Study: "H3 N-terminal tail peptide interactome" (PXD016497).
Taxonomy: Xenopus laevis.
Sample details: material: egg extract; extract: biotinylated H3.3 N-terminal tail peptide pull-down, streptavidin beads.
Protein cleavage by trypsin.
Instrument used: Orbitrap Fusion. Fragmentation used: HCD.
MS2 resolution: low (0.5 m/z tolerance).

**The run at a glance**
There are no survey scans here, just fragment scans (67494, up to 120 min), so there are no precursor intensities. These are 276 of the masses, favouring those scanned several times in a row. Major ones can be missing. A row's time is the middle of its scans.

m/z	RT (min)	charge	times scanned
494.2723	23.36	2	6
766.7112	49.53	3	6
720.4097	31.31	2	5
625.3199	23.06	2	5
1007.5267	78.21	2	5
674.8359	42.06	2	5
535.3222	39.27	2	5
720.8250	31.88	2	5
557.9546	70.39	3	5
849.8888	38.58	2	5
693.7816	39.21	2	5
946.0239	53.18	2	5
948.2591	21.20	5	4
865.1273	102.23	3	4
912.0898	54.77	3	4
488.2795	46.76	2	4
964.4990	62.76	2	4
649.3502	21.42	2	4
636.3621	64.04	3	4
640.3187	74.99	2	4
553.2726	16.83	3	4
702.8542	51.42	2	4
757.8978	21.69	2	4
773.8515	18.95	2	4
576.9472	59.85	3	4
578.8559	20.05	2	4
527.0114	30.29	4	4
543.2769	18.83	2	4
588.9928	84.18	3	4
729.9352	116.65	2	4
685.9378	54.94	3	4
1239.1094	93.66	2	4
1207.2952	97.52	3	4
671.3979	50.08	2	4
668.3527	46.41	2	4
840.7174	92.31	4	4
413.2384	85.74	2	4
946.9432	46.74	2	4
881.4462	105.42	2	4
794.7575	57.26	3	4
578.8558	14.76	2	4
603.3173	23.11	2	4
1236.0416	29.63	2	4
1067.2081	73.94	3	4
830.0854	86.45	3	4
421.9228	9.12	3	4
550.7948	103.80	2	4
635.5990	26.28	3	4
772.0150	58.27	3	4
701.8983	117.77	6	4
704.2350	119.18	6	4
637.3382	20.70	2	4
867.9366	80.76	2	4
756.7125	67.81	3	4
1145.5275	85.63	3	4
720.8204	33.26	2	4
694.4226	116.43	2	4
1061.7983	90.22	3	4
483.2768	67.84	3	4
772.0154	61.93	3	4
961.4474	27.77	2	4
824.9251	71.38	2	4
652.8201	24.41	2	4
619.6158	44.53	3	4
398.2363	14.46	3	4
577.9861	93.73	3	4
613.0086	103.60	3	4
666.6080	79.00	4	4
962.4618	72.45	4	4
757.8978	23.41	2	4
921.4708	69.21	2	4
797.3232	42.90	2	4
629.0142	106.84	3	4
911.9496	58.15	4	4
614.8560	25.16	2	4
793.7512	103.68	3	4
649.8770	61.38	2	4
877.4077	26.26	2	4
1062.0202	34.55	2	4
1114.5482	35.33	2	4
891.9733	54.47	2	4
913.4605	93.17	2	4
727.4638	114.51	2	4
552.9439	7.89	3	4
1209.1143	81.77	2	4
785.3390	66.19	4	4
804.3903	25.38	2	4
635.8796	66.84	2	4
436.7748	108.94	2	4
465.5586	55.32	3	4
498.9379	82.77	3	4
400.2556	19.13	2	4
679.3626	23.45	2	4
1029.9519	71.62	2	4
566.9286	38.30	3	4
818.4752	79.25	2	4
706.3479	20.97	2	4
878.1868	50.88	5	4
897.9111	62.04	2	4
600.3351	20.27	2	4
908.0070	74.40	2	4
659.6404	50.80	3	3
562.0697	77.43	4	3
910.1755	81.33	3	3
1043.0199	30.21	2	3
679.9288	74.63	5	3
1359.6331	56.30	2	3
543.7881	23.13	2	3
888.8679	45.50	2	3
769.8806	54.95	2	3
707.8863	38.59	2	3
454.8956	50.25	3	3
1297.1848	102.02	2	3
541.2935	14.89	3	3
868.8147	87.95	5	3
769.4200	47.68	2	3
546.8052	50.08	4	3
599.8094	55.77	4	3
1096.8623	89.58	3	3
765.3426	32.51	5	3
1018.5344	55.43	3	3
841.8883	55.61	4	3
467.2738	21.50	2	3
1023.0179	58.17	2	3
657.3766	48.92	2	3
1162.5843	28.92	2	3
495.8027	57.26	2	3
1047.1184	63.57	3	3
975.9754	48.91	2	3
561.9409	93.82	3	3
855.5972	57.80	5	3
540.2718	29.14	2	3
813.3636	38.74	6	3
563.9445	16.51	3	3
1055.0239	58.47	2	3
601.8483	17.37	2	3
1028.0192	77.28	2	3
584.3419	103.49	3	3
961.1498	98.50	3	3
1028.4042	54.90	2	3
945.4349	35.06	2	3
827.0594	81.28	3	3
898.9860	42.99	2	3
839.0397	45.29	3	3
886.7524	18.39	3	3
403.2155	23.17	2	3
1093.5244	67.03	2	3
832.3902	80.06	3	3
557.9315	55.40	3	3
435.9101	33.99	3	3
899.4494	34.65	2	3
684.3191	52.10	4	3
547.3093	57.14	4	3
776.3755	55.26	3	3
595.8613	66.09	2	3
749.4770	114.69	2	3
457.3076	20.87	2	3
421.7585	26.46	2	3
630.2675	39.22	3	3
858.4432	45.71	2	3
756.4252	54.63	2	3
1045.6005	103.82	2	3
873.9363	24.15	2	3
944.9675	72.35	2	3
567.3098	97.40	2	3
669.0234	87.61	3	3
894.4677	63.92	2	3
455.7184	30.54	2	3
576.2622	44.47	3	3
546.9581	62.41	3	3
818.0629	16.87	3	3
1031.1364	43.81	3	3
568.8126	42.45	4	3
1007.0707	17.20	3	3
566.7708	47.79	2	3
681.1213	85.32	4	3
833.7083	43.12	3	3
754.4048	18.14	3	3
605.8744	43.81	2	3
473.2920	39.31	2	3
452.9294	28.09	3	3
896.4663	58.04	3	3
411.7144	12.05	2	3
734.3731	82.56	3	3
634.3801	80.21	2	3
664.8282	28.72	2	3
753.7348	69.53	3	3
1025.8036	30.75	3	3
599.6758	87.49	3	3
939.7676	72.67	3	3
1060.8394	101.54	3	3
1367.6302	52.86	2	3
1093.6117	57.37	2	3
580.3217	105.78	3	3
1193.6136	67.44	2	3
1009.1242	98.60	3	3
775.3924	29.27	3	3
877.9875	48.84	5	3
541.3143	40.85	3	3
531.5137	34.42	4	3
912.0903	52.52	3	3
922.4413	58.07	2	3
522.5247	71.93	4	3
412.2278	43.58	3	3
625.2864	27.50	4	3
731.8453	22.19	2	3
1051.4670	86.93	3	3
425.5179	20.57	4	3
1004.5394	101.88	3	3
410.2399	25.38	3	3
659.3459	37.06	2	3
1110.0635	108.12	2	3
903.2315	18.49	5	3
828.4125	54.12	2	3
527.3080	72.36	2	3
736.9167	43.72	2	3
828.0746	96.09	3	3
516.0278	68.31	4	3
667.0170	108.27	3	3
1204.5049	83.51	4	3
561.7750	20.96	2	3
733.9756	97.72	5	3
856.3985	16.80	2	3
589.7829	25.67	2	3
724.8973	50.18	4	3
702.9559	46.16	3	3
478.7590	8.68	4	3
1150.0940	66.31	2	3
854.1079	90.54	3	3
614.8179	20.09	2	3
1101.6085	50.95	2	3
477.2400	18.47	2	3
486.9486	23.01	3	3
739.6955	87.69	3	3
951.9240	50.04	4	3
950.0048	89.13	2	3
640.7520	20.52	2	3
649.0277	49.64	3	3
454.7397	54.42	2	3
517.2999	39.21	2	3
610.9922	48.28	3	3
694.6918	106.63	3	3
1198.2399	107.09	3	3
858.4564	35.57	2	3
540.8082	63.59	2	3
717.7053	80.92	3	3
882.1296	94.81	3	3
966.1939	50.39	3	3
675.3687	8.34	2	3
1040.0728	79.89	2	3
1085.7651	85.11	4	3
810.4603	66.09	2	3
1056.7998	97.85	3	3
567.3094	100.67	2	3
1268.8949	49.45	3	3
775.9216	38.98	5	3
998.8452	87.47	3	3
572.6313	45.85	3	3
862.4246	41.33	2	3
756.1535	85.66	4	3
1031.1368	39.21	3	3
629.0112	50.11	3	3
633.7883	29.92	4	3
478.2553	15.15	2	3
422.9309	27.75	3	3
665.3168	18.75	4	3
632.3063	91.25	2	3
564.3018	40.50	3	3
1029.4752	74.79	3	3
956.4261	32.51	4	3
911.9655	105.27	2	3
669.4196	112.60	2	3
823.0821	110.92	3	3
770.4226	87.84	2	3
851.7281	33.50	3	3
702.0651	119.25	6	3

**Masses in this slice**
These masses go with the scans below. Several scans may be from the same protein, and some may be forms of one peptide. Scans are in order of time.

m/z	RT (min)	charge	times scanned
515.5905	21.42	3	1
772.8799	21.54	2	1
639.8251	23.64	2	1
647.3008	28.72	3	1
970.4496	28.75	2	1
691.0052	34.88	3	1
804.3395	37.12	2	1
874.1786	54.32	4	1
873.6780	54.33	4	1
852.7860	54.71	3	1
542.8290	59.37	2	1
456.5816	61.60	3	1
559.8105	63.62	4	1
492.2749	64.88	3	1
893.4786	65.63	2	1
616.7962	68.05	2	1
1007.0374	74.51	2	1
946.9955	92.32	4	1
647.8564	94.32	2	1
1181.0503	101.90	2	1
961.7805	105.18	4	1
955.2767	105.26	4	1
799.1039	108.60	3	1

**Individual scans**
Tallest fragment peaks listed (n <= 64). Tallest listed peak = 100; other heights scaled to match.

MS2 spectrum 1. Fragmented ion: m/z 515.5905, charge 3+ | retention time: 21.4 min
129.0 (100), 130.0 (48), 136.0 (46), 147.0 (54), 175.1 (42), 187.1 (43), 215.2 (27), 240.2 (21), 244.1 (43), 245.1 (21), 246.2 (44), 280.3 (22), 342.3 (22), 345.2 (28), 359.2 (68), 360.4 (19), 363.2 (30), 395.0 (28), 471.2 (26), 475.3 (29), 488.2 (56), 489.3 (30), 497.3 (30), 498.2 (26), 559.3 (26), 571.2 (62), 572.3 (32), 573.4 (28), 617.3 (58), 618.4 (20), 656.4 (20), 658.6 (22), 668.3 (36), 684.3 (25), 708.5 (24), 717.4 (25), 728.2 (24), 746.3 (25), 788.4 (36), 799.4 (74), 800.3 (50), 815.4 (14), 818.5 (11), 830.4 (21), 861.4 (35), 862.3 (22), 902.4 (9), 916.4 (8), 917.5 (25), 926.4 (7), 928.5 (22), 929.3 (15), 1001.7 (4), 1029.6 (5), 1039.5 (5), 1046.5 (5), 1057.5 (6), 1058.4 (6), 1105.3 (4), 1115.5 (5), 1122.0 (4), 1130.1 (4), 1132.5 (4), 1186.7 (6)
Fragment matches:
- y1, 175.1
- y2, 246.2
- y3, 359.2
- y4, 488.2
- y5, 617.3
- y6, 746.3
- y7, 861.4
- b3, 345.2
- b5, 571.2
- b6, 684.3
- b7, 799.4
- b8, 928.5
- b9, 1057.5
- b10, 1186.7
- y4-NH3, 471.2
- b9-H2O, 1039.5
- y5 isotope, 618.4
- y7 isotope, 862.3
- b8 isotope, 929.3
Peptide matches:
  TSRPEIDEEELAR 99%

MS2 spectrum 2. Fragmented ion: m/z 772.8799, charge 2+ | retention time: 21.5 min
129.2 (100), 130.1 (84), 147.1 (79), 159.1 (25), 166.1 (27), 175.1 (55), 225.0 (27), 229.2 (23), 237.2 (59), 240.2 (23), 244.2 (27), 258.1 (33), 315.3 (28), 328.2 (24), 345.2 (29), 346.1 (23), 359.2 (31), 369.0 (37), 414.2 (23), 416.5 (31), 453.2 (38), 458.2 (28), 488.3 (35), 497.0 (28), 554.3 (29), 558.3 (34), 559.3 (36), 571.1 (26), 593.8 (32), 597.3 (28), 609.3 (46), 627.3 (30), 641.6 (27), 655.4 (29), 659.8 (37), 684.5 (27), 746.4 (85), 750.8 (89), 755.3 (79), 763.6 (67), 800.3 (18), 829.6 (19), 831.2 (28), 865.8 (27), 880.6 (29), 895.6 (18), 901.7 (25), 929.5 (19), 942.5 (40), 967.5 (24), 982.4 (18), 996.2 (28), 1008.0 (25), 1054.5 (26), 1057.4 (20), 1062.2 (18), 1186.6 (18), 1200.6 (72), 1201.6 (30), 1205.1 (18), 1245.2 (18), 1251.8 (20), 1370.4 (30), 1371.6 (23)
The same neutral mass as scan 1, in a different charge state and at about the same time. Shared peaks include scan 1's b3, b6, b9, b10, y1, y3, y4 and y6.
Fragment matches:
- y1, 175.1
- y3, 359.2
- y4, 488.3
- y6, 746.4
- y10, 1200.6
- b3, 345.2
- b6, 684.5
- b9, 1057.4
- b10, 1186.6
- b10(2+), 593.8
- y2-NH3, 229.2
- b3-NH3, 328.2
- b5-NH3, 554.3
- a4, 414.2
- precursor-H2O(2+), 763.6
- y10 isotope, 1201.6
Peptide matches:
  TSRPEIDEEELAR 99%

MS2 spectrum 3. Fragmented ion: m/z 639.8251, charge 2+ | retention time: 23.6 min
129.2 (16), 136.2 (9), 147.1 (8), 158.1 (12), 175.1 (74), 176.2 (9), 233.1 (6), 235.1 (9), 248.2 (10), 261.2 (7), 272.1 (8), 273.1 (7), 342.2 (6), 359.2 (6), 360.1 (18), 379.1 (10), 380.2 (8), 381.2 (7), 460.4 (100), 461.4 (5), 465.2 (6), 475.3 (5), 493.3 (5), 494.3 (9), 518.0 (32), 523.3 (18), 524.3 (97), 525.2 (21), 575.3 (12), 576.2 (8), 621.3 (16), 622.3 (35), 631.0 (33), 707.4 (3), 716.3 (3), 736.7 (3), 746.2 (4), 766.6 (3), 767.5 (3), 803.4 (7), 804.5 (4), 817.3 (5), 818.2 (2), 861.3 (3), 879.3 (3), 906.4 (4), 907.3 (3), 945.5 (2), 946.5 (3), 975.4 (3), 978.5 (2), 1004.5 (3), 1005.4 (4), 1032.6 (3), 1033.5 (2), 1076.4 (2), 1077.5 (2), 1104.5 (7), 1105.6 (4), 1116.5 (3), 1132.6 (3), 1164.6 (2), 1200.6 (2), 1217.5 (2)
Fragment matches: no assignments
Peptide matches: not identified

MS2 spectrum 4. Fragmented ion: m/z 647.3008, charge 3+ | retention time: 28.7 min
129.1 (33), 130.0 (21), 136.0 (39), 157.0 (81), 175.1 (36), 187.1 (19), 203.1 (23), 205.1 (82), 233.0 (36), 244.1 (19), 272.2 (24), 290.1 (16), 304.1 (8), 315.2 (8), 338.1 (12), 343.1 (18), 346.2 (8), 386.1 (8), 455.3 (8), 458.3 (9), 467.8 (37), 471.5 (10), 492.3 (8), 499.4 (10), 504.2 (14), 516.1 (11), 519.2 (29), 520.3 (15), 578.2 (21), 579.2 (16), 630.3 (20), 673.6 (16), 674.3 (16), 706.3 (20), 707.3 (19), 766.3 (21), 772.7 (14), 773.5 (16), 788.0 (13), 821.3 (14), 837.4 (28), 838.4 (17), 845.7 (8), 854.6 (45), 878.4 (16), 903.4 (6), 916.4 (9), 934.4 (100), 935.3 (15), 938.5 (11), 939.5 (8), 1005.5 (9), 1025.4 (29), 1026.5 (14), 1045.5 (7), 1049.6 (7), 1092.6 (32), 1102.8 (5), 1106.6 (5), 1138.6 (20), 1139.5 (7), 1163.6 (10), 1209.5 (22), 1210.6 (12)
Fragment matches:
- y6, 578.2
- y7, 706.3
- y8, 837.4
- y9, 938.5
- y10, 1025.4
- y11, 1138.6
- y12, 1209.5
- y15(2+), 772.7
- y16(2+), 854.6
- b2, 233.0
- b8(2+), 458.3
- y1-H2O, 129.1
- y4-H2O, 386.1
- y10-H2O(2+), 504.2
- a2, 205.1
- imm(Y), 136.0
- y8 isotope, 838.4
- y9 isotope, 939.5
- y10 isotope, 1026.5
- y11 isotope, 1139.5
- y12 isotope, 1210.6
Peptide matches:
  TMYPTHALSTMQSSEGAK 99%

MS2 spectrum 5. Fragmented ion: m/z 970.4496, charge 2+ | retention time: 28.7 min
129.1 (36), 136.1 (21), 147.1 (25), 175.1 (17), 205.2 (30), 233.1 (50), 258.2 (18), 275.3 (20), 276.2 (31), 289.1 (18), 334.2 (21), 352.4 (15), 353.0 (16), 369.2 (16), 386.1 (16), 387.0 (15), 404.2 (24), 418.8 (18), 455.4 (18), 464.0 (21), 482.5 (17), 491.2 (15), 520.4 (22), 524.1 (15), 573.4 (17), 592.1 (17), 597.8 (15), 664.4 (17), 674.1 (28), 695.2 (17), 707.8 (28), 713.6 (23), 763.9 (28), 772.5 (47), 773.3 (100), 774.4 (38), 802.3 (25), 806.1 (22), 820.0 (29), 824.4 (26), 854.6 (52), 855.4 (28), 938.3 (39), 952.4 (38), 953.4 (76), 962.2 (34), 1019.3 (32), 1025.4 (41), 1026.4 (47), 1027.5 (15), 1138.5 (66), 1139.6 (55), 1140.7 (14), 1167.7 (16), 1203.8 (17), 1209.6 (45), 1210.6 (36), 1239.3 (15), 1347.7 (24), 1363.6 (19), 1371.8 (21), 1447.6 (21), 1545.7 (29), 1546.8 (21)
Same neutral mass as scan 4, at another charge and at about the same time. The peaks in common include that scan's b2, y9, y10, y11, y12 and y16(2+).
Fragment matches:
- y1, 147.1
- y3, 275.3
- y4, 404.2
- y5, 491.2
- y9, 938.3
- y10, 1025.4
- y11, 1138.5
- y12, 1209.6
- y14, 1447.6
- y15(2+), 773.3
- y16(2+), 854.6
- b2, 233.1
- b7, 802.3
- y1-H2O, 129.1
- y3-NH3, 258.2
- y15-H2O(2+), 763.9
- a2, 205.2
- imm(Y), 136.1
- y11 isotope, 1139.6
- y12 isotope, 1210.6
Peptide matches:
  TMYPTHALSTMQSSEGAK 99%

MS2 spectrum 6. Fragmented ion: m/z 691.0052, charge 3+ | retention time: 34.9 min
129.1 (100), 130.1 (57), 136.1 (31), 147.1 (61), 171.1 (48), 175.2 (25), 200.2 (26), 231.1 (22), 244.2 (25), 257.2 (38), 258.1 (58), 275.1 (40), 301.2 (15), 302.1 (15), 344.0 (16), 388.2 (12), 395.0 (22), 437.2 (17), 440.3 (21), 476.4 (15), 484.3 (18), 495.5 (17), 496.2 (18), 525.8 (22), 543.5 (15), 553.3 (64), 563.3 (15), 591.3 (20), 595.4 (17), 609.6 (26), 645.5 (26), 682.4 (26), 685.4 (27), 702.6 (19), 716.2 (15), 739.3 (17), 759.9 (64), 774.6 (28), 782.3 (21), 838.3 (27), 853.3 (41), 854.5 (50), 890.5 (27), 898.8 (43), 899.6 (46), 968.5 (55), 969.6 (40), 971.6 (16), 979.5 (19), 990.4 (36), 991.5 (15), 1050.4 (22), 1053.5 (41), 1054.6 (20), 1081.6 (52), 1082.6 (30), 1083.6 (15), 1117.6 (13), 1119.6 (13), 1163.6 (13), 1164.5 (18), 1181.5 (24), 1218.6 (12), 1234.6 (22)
Fragment matches:
- y1, 147.1
- y2, 275.1
- y4, 553.3
- y6, 782.3
- y7, 853.3
- y8, 990.4
- b2, 244.2
- b3(2+), 171.1
- b4, 440.3
- b6, 739.3
- b7, 854.5
- b8, 968.5
- b9, 1081.6
- b10, 1218.6
- b11(2+), 645.5
- b12(2+), 702.6
- b15(2+), 898.8
- y2-H2O, 257.2
- y2-NH3, 258.1
- a1 or y1-H2O, 129.1
- y10(2+) or b10(2+), 609.6
- y12(2+) or b13(2+), 759.9
- imm(Y), 136.1
- b8 isotope, 969.6
- y8 isotope, 991.5
- b9 isotope, 1082.6
Peptide matches:
  RSPVIWDNIHANDYDQK 99%

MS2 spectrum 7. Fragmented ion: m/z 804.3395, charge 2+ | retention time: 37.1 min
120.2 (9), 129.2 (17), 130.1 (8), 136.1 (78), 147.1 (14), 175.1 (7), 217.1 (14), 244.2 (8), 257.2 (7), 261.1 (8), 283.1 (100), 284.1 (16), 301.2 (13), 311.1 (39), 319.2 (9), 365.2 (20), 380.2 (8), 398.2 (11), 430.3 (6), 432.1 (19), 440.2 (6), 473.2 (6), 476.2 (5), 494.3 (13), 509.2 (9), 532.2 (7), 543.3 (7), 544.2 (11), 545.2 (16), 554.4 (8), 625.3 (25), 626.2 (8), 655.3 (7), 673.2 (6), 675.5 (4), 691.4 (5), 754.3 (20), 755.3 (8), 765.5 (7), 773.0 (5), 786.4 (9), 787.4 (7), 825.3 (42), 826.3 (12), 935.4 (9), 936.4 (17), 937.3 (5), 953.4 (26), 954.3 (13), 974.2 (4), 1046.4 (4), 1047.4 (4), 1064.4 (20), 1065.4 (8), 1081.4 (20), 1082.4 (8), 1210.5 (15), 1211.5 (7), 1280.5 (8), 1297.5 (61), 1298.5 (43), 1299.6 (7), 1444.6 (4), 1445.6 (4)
Fragment matches:
- y1, 147.1
- y3, 365.2
- y4, 494.3
- y5, 625.3
- y6, 754.3
- y7, 825.3
- y8, 953.4
- y9, 1081.4
- y10, 1210.5
- y11, 1297.5
- y12, 1444.6
- b2, 311.1
- b3, 398.2
- b5, 655.3
- y1-H2O, 129.2
- y2-NH3, 261.1
- y4-H2O, 476.2
- y8-H2O, 935.4
- y8-NH3, 936.4
- y9-NH3, 1064.4
- y9-H2O(2+), 532.2
- y11-NH3, 1280.5
- b3-H2O, 380.2
- b4-H2O, 509.2
- a2, 283.1
- imm(F), 120.2
- y5 isotope, 626.2
- y6 isotope, 755.3
- y7 isotope, 826.3
- y8-NH3 isotope, 937.3
- y8 isotope, 954.3
- y9-NH3 isotope, 1065.4
- y9 isotope, 1082.4
- y10 isotope, 1211.5
- y11 isotope, 1298.5
- y12 isotope, 1445.6
Peptide matches:
  YFSEQQAEMESMK 99%

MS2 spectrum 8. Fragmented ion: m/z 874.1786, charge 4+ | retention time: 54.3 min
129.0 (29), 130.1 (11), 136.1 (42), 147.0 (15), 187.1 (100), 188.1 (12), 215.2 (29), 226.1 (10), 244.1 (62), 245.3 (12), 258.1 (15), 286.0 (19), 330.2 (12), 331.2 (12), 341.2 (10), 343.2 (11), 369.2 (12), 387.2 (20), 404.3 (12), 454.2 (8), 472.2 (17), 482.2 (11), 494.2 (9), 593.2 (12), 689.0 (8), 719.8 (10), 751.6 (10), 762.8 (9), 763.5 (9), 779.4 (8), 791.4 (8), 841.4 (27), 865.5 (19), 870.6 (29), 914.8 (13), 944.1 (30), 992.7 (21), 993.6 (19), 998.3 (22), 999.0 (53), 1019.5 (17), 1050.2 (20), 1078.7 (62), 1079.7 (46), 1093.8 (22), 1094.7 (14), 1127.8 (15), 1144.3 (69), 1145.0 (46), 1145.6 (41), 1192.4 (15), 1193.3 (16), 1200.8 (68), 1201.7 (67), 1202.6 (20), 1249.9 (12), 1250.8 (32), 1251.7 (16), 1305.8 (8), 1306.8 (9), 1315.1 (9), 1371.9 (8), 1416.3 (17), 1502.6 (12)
Fragment matches:
- y1, 147.0
- y3, 404.3
- y18(2+), 1050.2
- y19(2+), 1078.7
- y20(2+), 1144.3
- y20(3+), 763.5
- y21(2+), 1200.8
- y24(2+), 1371.9
- y25(3+), 944.1
- b2, 215.2
- b3, 330.2
- b4, 387.2
- b8, 865.5
- b22(3+), 791.4
- b4-H2O, 369.2
- b5-H2O, 482.2
- a2, 187.1
- imm(Y), 136.1
Peptide matches:
  TLDGIYSDQVIMGNSHTLVVARDETEQDKEK selected as M+2 75%
  TLDGIYSDQVIMGN[Deamidated]SHTLVVARDETEQDKEK selected as M+1 15%
  TLDGIYSDQ[Deamidated]VIMGNSHTLVVARDETEQDKEK selected as M+1 5%

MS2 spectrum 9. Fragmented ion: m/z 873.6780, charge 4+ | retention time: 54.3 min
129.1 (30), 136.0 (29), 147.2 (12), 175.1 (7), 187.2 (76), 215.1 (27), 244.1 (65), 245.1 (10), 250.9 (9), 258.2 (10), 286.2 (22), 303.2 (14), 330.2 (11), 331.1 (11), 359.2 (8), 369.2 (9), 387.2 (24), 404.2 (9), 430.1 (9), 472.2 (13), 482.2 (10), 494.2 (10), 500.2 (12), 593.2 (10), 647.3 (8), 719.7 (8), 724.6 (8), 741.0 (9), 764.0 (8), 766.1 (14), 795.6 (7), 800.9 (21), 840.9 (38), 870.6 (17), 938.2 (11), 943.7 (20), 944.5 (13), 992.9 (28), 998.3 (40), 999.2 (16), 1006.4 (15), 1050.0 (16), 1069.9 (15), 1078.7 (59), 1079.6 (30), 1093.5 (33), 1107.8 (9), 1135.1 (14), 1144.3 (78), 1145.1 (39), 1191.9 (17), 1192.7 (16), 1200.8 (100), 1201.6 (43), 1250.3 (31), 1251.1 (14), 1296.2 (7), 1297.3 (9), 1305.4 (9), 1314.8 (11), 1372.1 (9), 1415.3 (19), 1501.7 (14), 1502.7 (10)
Fragment matches:
- y1, 147.2
- y3, 404.2
- y5, 647.3
- y8, 1006.4
- y12(2+), 724.6
- y17(2+), 992.9
- y18(2+), 1050.0
- y19(2+), 1078.7
- y19(3+), 719.7
- y20(2+), 1144.3
- y21(2+), 1200.8
- y21(3+), 800.9
- y22(2+), 1250.3
- y24(2+), 1372.1
- y25(2+), 1415.3
- y26(3+), 998.3
- y29(3+), 1093.5
- b2, 215.1
- b3, 330.2
- b4, 387.2
- b5, 500.2
- y1-H2O, 129.1
- y2-H2O, 258.2
- y20-H2O(2+), 1135.1
- b4-H2O, 369.2
- b5-H2O, 482.2
- a2, 187.2
- a4, 359.2
- a5, 472.2
- imm(Y), 136.0
Peptide matches:
  TLDGIYSDQVIMGNSHTLVVARDETEQDKEK 99%

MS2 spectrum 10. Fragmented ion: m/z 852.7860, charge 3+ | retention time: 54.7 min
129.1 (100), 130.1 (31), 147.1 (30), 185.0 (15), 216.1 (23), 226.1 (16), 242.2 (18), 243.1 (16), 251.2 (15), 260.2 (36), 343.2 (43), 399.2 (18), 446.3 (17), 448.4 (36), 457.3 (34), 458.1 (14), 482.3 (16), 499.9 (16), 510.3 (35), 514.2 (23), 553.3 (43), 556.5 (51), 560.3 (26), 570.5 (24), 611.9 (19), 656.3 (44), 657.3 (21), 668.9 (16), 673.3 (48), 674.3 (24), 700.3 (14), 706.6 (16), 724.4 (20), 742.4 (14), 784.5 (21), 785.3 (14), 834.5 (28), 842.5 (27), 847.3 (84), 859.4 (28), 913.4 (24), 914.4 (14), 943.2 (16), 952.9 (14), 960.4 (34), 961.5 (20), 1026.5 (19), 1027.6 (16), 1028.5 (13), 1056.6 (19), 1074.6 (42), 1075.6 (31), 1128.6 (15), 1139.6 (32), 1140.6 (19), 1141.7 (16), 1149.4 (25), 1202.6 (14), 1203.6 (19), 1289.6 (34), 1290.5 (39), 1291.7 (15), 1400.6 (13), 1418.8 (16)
Fragment matches:
- y1, 147.1
- y2, 260.2
- y4, 446.3
- y5, 560.3
- y6, 673.3
- y7, 859.4
- y8, 960.4
- y9, 1074.6
- y10, 1202.6
- y11, 1289.6
- b3, 399.2
- b5, 656.3
- b6, 784.5
- b7, 913.4
- b7(2+), 457.3
- b8, 1026.5
- b8(2+), 514.2
- b9, 1139.6
- b9(2+), 570.5
- b19(2+), 1149.4
- y7-NH3, 842.5
- y12-NH3, 1400.6
- y12-H2O(2+), 700.3
- b11-H2O(2+), 668.9
- a1 or y1-H2O, 129.1
- a2 or y2-H2O, 242.2
- b5 isotope, 657.3
- y6 isotope, 674.3
- b6 isotope, 785.3
- b7 isotope, 914.4
- y8 isotope, 961.5
- y9 isotope, 1075.6
- b9 isotope, 1140.6
Peptide matches:
  RLEQEKELLQSQNTWLNGELK 99%

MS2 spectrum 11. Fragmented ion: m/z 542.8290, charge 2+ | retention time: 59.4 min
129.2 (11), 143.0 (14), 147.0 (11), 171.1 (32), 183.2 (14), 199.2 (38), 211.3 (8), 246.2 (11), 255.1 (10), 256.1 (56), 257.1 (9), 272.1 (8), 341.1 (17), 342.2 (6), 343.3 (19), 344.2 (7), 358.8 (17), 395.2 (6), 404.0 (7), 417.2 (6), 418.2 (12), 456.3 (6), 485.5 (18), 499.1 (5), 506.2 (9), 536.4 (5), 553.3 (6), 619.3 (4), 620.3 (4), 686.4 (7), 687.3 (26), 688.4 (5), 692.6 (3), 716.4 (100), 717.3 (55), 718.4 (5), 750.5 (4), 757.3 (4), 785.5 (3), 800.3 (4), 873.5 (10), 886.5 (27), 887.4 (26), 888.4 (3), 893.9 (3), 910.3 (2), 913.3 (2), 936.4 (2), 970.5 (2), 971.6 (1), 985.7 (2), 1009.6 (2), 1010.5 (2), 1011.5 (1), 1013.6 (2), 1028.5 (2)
Fragment matches:
- y2, 272.1
- y4, 506.2
- y5, 619.3
- y6, 716.4
- y6(2+), 358.8
- y8, 886.5
- b2, 199.2
- b3, 256.1
- y2-NH3, 255.1
- y3-H2O, 417.2
- y3-NH3, 418.2
- a2, 171.1
- a4, 341.1
- a8, 785.5
- y6 isotope, 717.3
Peptide matches:
  VVGIPLAYPR 99%

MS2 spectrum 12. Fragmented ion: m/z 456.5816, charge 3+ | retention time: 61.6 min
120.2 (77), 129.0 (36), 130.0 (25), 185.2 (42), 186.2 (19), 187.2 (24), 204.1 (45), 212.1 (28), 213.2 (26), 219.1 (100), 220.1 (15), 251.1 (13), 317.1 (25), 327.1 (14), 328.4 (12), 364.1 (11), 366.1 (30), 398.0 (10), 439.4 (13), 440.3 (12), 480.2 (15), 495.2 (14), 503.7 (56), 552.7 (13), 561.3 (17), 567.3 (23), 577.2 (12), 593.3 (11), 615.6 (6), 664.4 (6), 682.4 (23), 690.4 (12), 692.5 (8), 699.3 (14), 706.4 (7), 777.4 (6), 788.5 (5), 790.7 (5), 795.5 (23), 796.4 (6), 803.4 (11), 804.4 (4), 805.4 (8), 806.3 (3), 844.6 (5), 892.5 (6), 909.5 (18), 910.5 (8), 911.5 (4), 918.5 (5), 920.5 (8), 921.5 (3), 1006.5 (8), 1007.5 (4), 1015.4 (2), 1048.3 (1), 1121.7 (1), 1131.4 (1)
Fragment matches:
- y2, 204.1
- y3, 317.1
- y5, 567.3
- y6, 682.4
- y7, 795.5
- y8, 909.5
- y9, 1006.5
- y9(2+), 503.7
- y10, 1121.7
- y10(2+), 561.3
- y1-H2O, 129.0
- y2-NH3, 187.2
- y6-H2O, 664.4
- y7-H2O, 777.4
- y8-NH3, 892.5
- b8-H2O, 920.5
- a2, 219.1
- imm(F), 120.2
- y7 isotope, 796.4
- y8 isotope, 910.5
- b8-H2O isotope, 921.5
- y9 isotope, 1007.5
Peptide matches:
  FVDPNLDHLLGK 99%

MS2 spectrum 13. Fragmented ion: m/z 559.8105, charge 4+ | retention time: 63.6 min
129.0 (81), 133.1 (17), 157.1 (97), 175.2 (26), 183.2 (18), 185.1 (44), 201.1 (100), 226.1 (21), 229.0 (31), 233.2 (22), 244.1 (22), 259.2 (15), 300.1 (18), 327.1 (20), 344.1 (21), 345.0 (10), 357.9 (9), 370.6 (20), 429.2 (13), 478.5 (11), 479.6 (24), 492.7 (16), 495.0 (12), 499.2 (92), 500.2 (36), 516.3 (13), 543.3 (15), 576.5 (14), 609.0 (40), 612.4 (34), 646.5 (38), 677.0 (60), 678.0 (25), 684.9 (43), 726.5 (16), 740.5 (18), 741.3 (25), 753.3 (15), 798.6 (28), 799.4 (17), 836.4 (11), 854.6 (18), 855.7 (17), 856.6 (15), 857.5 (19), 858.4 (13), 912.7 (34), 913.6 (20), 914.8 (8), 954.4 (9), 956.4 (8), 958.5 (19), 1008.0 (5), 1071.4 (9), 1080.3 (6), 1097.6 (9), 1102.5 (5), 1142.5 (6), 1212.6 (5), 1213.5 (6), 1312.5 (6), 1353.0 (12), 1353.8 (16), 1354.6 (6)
Fragment matches:
- y1, 175.2
- y4, 499.2
- y5, 612.4
- y6, 740.5
- y8, 956.4
- y9, 1071.4
- y10, 1142.5
- y12(2+), 677.0
- y13(2+), 741.3
- y14(2+), 798.6
- y16(2+), 912.7
- y16(3+), 609.0
- y17(3+), 646.5
- y18(3+), 684.9
- b2, 185.1
- b3, 300.1
- b18-H2O(2+), 958.5
- a2 or y1-H2O, 157.1
- y4 isotope, 500.2
Peptide matches:
  ALDIDLDKPLADTDKLPVQR 99%

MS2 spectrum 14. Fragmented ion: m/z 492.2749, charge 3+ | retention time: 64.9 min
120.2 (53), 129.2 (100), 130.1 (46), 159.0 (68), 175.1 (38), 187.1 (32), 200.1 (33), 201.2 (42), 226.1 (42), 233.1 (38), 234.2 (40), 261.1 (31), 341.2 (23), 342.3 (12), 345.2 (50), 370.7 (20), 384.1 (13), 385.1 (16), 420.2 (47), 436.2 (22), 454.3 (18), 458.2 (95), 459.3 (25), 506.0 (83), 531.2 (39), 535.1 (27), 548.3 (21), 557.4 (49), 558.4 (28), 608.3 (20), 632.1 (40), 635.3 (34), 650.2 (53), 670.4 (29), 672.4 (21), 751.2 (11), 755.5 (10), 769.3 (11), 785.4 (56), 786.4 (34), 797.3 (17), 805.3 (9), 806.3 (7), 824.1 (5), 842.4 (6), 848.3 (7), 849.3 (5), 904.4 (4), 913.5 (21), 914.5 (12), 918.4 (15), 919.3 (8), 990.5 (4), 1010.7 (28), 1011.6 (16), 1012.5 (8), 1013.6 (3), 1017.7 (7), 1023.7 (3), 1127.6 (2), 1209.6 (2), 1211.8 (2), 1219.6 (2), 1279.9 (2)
Fragment matches:
- y1, 175.1
- y3, 345.2
- y4, 458.2
- y5, 557.4
- y6, 670.4
- y7, 785.4
- y8, 913.5
- y9, 1010.7
- y9(2+), 506.0
- y11(2+), 608.3
- y12(2+), 672.4
- b2, 261.1
- b7, 805.3
- b8, 918.4
- b9, 1017.7
- a2, 233.1
- imm(F), 120.2
- y4 isotope, 459.3
- y7 isotope, 786.4
- y8 isotope, 914.5
- b8 isotope, 919.3
- y9 isotope, 1011.6
Peptide matches:
  MEGFPKDIVILGR 99%

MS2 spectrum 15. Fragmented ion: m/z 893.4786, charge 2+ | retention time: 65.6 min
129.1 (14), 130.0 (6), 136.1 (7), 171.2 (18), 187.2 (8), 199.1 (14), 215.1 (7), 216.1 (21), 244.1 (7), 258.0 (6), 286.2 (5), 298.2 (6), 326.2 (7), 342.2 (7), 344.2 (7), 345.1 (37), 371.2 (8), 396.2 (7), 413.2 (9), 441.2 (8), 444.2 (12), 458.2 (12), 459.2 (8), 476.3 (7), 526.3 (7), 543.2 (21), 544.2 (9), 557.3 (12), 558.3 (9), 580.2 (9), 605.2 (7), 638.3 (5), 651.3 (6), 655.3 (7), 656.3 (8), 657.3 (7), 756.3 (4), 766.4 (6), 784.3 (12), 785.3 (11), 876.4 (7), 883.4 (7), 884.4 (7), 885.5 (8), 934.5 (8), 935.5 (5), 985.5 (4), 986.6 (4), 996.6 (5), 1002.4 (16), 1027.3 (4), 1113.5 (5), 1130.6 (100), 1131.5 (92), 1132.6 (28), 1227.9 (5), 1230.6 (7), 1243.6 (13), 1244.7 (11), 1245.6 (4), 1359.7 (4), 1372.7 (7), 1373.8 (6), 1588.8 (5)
Fragment matches:
- y4, 476.3
- y5, 605.2
- y8, 934.5
- y10, 1130.6
- y11, 1243.6
- y12, 1372.7
- b2, 199.1
- b3, 286.2
- b5, 543.2
- b6, 656.3
- y1-H2O, 129.1
- y4-H2O, 458.2
- y10-NH3, 1113.5
- b4-H2O, 396.2
- b5-NH3, 526.3
- b6-H2O, 638.3
- a2, 171.2
- a3, 258.0
- y10-H2O(2+) or y10-NH3(2+), 557.3
- precursor-H2O(2+), 884.4
- b5 isotope, 544.2
- y8 isotope, 935.5
- y11 isotope, 1244.7
- y12 isotope, 1373.8
Peptide matches:
  VVSQEIPVESIEEVTK 99%

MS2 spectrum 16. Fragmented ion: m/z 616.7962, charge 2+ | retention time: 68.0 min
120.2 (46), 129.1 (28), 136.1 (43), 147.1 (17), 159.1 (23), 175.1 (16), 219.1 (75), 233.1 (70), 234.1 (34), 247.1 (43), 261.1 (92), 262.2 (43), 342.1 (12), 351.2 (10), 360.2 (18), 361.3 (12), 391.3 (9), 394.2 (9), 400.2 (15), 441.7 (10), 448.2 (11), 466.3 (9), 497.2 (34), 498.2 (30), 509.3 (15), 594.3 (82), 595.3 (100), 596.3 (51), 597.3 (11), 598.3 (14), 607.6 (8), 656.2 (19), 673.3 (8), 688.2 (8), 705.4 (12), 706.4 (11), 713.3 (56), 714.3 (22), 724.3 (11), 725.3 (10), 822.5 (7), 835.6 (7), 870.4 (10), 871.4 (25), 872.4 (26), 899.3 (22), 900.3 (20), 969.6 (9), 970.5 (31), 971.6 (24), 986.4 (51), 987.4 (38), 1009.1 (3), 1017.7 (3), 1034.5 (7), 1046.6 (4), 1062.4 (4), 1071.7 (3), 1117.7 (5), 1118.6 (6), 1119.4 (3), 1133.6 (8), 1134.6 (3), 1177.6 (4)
Fragment matches:
- y1, 175.1
- y5, 509.3
- y6, 656.2
- y7, 713.3
- y8, 899.3
- y9, 986.4
- y10, 1133.6
- b2, 247.1
- b6, 724.3
- a2, 219.1
- precursor-H2O(2+), 607.6
- imm(F), 120.2
- imm(Y), 136.1
- imm(W), 159.1
- y7 isotope, 714.3
- y9 isotope, 987.4
- y10 isotope, 1134.6
Peptide matches:
  VFSWGFGGYGR 98%

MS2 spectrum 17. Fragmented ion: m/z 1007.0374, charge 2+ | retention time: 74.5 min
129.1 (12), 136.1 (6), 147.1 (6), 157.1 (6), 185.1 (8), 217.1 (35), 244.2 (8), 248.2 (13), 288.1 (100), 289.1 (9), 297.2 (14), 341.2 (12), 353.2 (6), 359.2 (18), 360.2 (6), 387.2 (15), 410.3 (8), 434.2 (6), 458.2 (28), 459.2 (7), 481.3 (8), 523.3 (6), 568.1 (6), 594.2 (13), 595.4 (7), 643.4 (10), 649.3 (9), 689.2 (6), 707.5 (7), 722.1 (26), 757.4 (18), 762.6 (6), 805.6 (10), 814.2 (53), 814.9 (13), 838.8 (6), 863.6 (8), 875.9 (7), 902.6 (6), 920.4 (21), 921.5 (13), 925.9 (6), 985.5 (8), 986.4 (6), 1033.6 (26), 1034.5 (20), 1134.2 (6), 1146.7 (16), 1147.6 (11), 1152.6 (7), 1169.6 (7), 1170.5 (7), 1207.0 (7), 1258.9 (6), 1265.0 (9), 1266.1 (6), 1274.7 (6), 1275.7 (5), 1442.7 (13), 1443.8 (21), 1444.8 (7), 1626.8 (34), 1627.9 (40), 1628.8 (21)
Fragment matches:
- y1, 147.1
- y2, 248.2
- y4, 458.2
- y6, 643.4
- y7, 757.4
- y8, 920.4
- y9, 1033.6
- y10, 1146.7
- y11, 1274.7
- y13, 1442.7
- y13(2+), 722.1
- y15, 1626.8
- y15(2+), 814.2
- y16(2+), 863.6
- b2, 217.1
- b3, 288.1
- b4, 387.2
- y1-H2O, 129.1
- y8-H2O, 902.6
- a4, 359.2
- imm(Y), 136.1
- y4 isotope, 459.2
- y8 isotope, 921.5
- y9 isotope, 1034.5
- y10 isotope, 1147.6
- y11 isotope, 1275.7
- y15 isotope, 1627.9
Peptide matches:
  TDAVPSPAQILYNGQPITK 99%

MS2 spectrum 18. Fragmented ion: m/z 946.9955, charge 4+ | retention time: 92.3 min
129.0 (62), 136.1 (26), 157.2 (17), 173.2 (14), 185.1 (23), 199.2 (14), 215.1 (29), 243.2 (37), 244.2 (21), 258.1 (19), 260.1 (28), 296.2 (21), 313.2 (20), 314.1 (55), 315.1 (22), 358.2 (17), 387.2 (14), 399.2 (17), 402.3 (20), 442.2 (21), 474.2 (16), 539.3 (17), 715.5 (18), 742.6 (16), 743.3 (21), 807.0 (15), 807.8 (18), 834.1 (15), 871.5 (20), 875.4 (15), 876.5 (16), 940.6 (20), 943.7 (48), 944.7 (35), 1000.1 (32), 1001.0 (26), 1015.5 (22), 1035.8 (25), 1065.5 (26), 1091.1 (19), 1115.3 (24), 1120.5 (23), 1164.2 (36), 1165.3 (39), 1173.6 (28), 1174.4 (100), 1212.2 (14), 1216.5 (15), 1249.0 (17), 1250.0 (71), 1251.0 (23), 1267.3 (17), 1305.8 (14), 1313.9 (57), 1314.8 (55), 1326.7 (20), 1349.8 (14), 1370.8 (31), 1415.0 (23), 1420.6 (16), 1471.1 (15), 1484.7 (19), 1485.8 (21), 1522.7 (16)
Fragment matches:
- y3, 358.2
- y8, 875.4
- y15, 1484.7
- y16(2+), 807.0
- y18(2+), 943.7
- y19(2+), 1000.1
- y20(2+), 1035.8
- y22(2+), 1164.2
- y24(2+), 1249.0
- y25(2+), 1313.9
- y25(3+), 876.5
- y32(3+), 1120.5
- b2, 243.2
- b3, 314.1
- b7, 743.3
- b27(2+), 1420.6
- y1-H2O, 129.0
- b3-H2O, 296.2
- a2, 215.1
- y15 isotope, 1485.8
Peptide matches:
  ELALQSTSESIEGLEQALSWKPSGALIASSQSKPNK 90%

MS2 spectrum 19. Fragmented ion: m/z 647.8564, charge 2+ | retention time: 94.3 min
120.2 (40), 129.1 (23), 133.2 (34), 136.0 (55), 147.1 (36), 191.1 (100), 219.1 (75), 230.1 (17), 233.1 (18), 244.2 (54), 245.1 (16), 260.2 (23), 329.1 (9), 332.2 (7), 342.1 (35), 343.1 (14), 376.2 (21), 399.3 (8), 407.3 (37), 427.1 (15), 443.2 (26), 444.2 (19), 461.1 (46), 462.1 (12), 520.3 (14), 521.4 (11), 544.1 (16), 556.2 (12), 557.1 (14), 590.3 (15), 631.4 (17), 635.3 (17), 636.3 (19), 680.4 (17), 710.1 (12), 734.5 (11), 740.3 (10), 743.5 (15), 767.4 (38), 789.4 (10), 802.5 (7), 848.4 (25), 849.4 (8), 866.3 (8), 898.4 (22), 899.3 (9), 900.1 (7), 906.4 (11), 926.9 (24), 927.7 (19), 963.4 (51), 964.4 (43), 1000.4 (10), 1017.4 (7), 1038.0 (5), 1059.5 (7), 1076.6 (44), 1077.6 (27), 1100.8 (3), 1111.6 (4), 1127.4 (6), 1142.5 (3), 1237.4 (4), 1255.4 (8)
Fragment matches:
- y1, 147.1
- y2, 260.2
- y3, 407.3
- y4, 520.3
- y5, 635.3
- y6, 734.5
- y7, 848.4
- y8, 963.4
- y9, 1076.6
- b2, 219.1
- b3, 332.2
- y1-H2O, 129.1
- y9-NH3, 1059.5
- b9-H2O, 1017.4
- a2, 191.1
- imm(F), 120.2
- y7 isotope, 849.4
- y9 isotope, 1077.6
Peptide matches:
  AFLDNVDLFIK 99%

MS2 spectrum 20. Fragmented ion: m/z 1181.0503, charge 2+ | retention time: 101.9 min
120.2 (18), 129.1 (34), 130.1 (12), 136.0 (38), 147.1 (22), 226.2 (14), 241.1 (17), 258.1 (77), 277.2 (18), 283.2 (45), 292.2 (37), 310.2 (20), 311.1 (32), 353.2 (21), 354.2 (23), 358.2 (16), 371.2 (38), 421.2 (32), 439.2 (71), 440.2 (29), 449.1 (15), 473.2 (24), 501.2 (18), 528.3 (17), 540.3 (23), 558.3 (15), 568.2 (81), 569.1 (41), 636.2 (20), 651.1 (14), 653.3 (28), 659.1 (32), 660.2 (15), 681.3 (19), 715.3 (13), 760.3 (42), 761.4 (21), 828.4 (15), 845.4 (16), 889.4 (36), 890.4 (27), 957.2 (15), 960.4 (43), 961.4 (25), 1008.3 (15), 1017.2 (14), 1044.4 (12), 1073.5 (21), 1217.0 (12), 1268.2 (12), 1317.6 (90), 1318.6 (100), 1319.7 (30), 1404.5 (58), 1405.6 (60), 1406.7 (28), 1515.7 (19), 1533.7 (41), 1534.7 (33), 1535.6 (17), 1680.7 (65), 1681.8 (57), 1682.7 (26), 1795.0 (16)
Fragment matches:
- y1, 147.1
- y2, 310.2
- y3, 473.2
- y5, 659.1
- y6, 760.3
- y7, 889.4
- y8, 960.4
- y9, 1073.5
- y11, 1317.6
- y12, 1404.5
- y13, 1533.7
- y14, 1680.7
- b2, 311.1
- b3, 439.2
- b4, 568.2
- b5, 681.3
- b6, 828.4
- b8, 1044.4
- y1-H2O, 129.1
- y2-H2O, 292.2
- y9-H2O(2+), 528.3
- y13-H2O, 1515.7
- b3-H2O, 421.2
- a2, 283.2
- a5, 653.3
- imm(Y), 136.0
- b3 isotope, 440.2
- y5 isotope, 660.2
- y6 isotope, 761.4
- y8 isotope, 961.4
- y12 isotope, 1405.6
- y13 isotope, 1534.7
- y14 isotope, 1681.8
Peptide matches:
  FYQEIFESPFLAETGEYYK 99%

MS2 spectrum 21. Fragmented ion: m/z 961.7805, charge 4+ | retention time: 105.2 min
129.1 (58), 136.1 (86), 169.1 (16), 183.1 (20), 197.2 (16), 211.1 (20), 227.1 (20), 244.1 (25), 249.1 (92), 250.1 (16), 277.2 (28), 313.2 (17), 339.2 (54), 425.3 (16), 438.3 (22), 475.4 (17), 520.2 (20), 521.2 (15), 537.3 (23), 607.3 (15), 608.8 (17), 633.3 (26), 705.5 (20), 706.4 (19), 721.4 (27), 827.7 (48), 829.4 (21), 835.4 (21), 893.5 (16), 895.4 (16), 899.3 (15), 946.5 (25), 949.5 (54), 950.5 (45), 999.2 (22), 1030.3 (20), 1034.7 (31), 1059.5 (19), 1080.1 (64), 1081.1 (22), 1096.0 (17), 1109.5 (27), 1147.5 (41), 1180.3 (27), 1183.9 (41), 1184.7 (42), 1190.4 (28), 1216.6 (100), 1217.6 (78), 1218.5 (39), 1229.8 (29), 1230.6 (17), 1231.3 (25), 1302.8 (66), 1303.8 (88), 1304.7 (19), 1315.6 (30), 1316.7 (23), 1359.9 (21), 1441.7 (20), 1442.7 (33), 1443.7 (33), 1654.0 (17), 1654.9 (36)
Fragment matches:
- y4, 537.3
- y8, 949.5
- y8(2+), 475.4
- y11, 1216.6
- y11(2+), 608.8
- y12, 1315.6
- y13, 1443.7
- y15(2+), 827.7
- y19(2+), 1034.7
- y24(2+), 1302.8
- b2, 277.2
- b4, 520.2
- b5, 607.3
- b20(2+), 1096.0
- y1-H2O, 129.1
- y6-H2O, 721.4
- y7-NH3, 835.4
- b10-NH3, 1109.5
- a2, 249.1
- y15 or b31(2+), 1654.0
- imm(Y), 136.1
- y11 isotope, 1217.6
- y12 isotope, 1316.7
Peptide matches:
  LYQDSPGVEHIPVVQIDLSVPLKVPGLPISDQYVK selected as M+1 90%

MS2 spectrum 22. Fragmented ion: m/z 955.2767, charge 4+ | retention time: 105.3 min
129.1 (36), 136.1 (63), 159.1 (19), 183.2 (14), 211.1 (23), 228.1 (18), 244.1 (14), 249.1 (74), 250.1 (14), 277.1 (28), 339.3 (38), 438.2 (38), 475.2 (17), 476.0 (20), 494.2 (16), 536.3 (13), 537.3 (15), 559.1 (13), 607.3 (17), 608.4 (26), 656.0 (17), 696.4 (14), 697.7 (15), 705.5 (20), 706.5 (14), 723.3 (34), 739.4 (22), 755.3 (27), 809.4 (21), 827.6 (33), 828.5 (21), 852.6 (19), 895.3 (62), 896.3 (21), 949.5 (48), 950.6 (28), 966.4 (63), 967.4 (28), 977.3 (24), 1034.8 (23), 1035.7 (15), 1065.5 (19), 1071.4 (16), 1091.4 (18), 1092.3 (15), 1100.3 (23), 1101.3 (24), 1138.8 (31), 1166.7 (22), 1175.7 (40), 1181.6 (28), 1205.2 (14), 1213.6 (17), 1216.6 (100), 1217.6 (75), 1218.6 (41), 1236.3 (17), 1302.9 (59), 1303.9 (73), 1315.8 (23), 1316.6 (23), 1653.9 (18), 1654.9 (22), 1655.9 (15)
Fragment matches:
- y4, 537.3
- y6, 739.4
- y7, 852.6
- y8, 949.5
- y8(2+), 475.2
- y11, 1216.6
- y12, 1315.8
- y15, 1653.9
- y15(2+), 827.6
- y18(2+), 977.3
- y19(2+), 1034.8
- y20(2+), 1091.4
- y24(2+), 1302.9
- y32(3+), 1138.8
- b2, 277.1
- b5, 607.3
- b10, 1100.3
- b11, 1213.6
- b12(2+), 656.0
- b13(2+), 705.5
- b14(2+), 755.3
- y1-H2O, 129.1
- y2-H2O, 228.1
- a2, 249.1
- imm(Y), 136.1
- y8 isotope, 950.6
- y11 isotope, 1217.6
- y12 isotope, 1316.6
- y15 isotope, 1654.9
Peptide matches:
  LYQDSAGVEHIPVVQIDLSVPLKVPGLPISDQYVK selected as M+1 98%

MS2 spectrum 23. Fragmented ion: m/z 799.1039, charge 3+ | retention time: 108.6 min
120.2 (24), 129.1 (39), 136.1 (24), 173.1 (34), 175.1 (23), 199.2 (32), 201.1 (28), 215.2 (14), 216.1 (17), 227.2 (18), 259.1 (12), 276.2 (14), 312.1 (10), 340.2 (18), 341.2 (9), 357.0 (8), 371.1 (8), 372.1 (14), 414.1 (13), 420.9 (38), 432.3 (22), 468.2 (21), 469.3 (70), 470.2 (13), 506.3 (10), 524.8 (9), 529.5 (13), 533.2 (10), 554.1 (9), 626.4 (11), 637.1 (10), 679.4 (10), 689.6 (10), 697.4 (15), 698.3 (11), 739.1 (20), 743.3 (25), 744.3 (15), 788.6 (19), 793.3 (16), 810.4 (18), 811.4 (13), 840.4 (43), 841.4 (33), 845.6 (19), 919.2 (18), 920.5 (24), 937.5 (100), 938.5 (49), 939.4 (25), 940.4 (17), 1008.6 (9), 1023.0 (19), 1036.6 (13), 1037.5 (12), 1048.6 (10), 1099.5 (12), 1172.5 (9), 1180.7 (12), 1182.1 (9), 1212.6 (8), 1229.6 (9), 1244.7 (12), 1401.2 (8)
Fragment matches:
- y4, 432.3
- y5, 533.2
- y7, 743.3
- y7(2+), 372.1
- y8, 840.4
- y8(2+), 420.9
- y9, 937.5
- y9(2+), 469.3
- y11, 1212.6
- b2, 227.2
- y1-H2O, 129.1
- y2-H2O, 216.1
- y9-NH3, 920.5
- a2, 199.2
- a10, 1008.6
- b10 or y19(2+), 1036.6
- precursor-H2O(3+), 793.3
- y7 isotope, 744.3
- y9 isotope, 938.5
Peptide matches:
  LLPIEGANDLFFQPPPLTPTSK 90%

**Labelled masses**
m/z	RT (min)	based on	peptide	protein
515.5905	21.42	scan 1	TSRPEIDEEELAR	ap3d1.L (or a close relative)
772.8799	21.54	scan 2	TSRPEIDEEELAR	ap3d1.L (or a close relative)
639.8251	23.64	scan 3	unlabelled	-
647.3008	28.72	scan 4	TMYPTHALSTMQSSEGAK	elp1
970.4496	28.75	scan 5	TMYPTHALSTMQSSEGAK	elp1
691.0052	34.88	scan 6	RSPVIWDNIHANDYDQK	oga.S
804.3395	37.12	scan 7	YFSEQQAEMESMK	Nucleoprotein TPR (A0A974D021)
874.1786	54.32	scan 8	TLDGIYSDQVIMGNSHTLVVARDETEQDKEK selected as M+2 (uncertain)	rcc2
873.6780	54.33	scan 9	TLDGIYSDQVIMGNSHTLVVARDETEQDKEK	rcc2
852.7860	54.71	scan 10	RLEQEKELLQSQNTWLNGELK	Nucleoprotein TPR (A0A974D021)
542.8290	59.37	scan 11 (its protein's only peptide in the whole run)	VVGIPLAYPR	adprs.L (rests on one peptide)
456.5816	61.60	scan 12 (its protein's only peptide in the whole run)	FVDPNLDHLLGK	afdn.L (rests on one peptide)
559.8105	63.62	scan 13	ALDIDLDKPLADTDKLPVQR	ap3d1.L
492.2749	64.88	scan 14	MEGFPKDIVILGR	oga.S
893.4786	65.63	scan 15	VVSQEIPVESIEEVTK	oga.S
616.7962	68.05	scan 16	VFSWGFGGYGR	rcc2
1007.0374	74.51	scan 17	TDAVPSPAQILYNGQPITK	rcc2
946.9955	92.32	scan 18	ELALQSTSESIEGLEQALSWKPSGALIASSQSKPNK	elp1
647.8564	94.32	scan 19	AFLDNVDLFIK	elp1
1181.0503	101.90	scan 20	FYQEIFESPFLAETGEYYK	cul2.S
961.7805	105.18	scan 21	LYQDSPGVEHIPVVQIDLSVPLKVPGLPISDQYVK selected as M+1	ap3d1.L
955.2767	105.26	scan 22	LYQDSAGVEHIPVVQIDLSVPLKVPGLPISDQYVK selected as M+1	a variant or close relative of ap3d1.L
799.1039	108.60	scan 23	LLPIEGANDLFFQPPPLTPTSK	a variant or close relative of oga.S

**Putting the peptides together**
- Scans 1, 2, 13, 21 and 22: 4 peptides of AP-3 complex subunit delta-1 (ap3d1.L, A0A1L8HWU3) or of its close relatives.
- Scans 4, 5, 18 and 19: 3 peptides of Putative elongator complex protein 1 (elp1, Q2TAQ1). These scans cover residues 78-113, 601-611 and 634-651 of its 1170 residues.
- Scans 6, 14, 15 and 23: 4 peptides of Protein O-GlcNAcase (oga.S, A0A974CBF7) or of its close relatives.
- Scans 7 and 10: 2 peptides of Nucleoprotein TPR (XELAEV_18025631mg, A0A974D021). These scans cover residues 28-40 and 182-202 of its 2321 residues.
- Scans 8, 9, 16 and 17: 3 peptides of Protein RCC2 homolog (rcc2, Q52KW8). These scans cover residues 231-249, 342-352 and 471-501 of its 513 residues.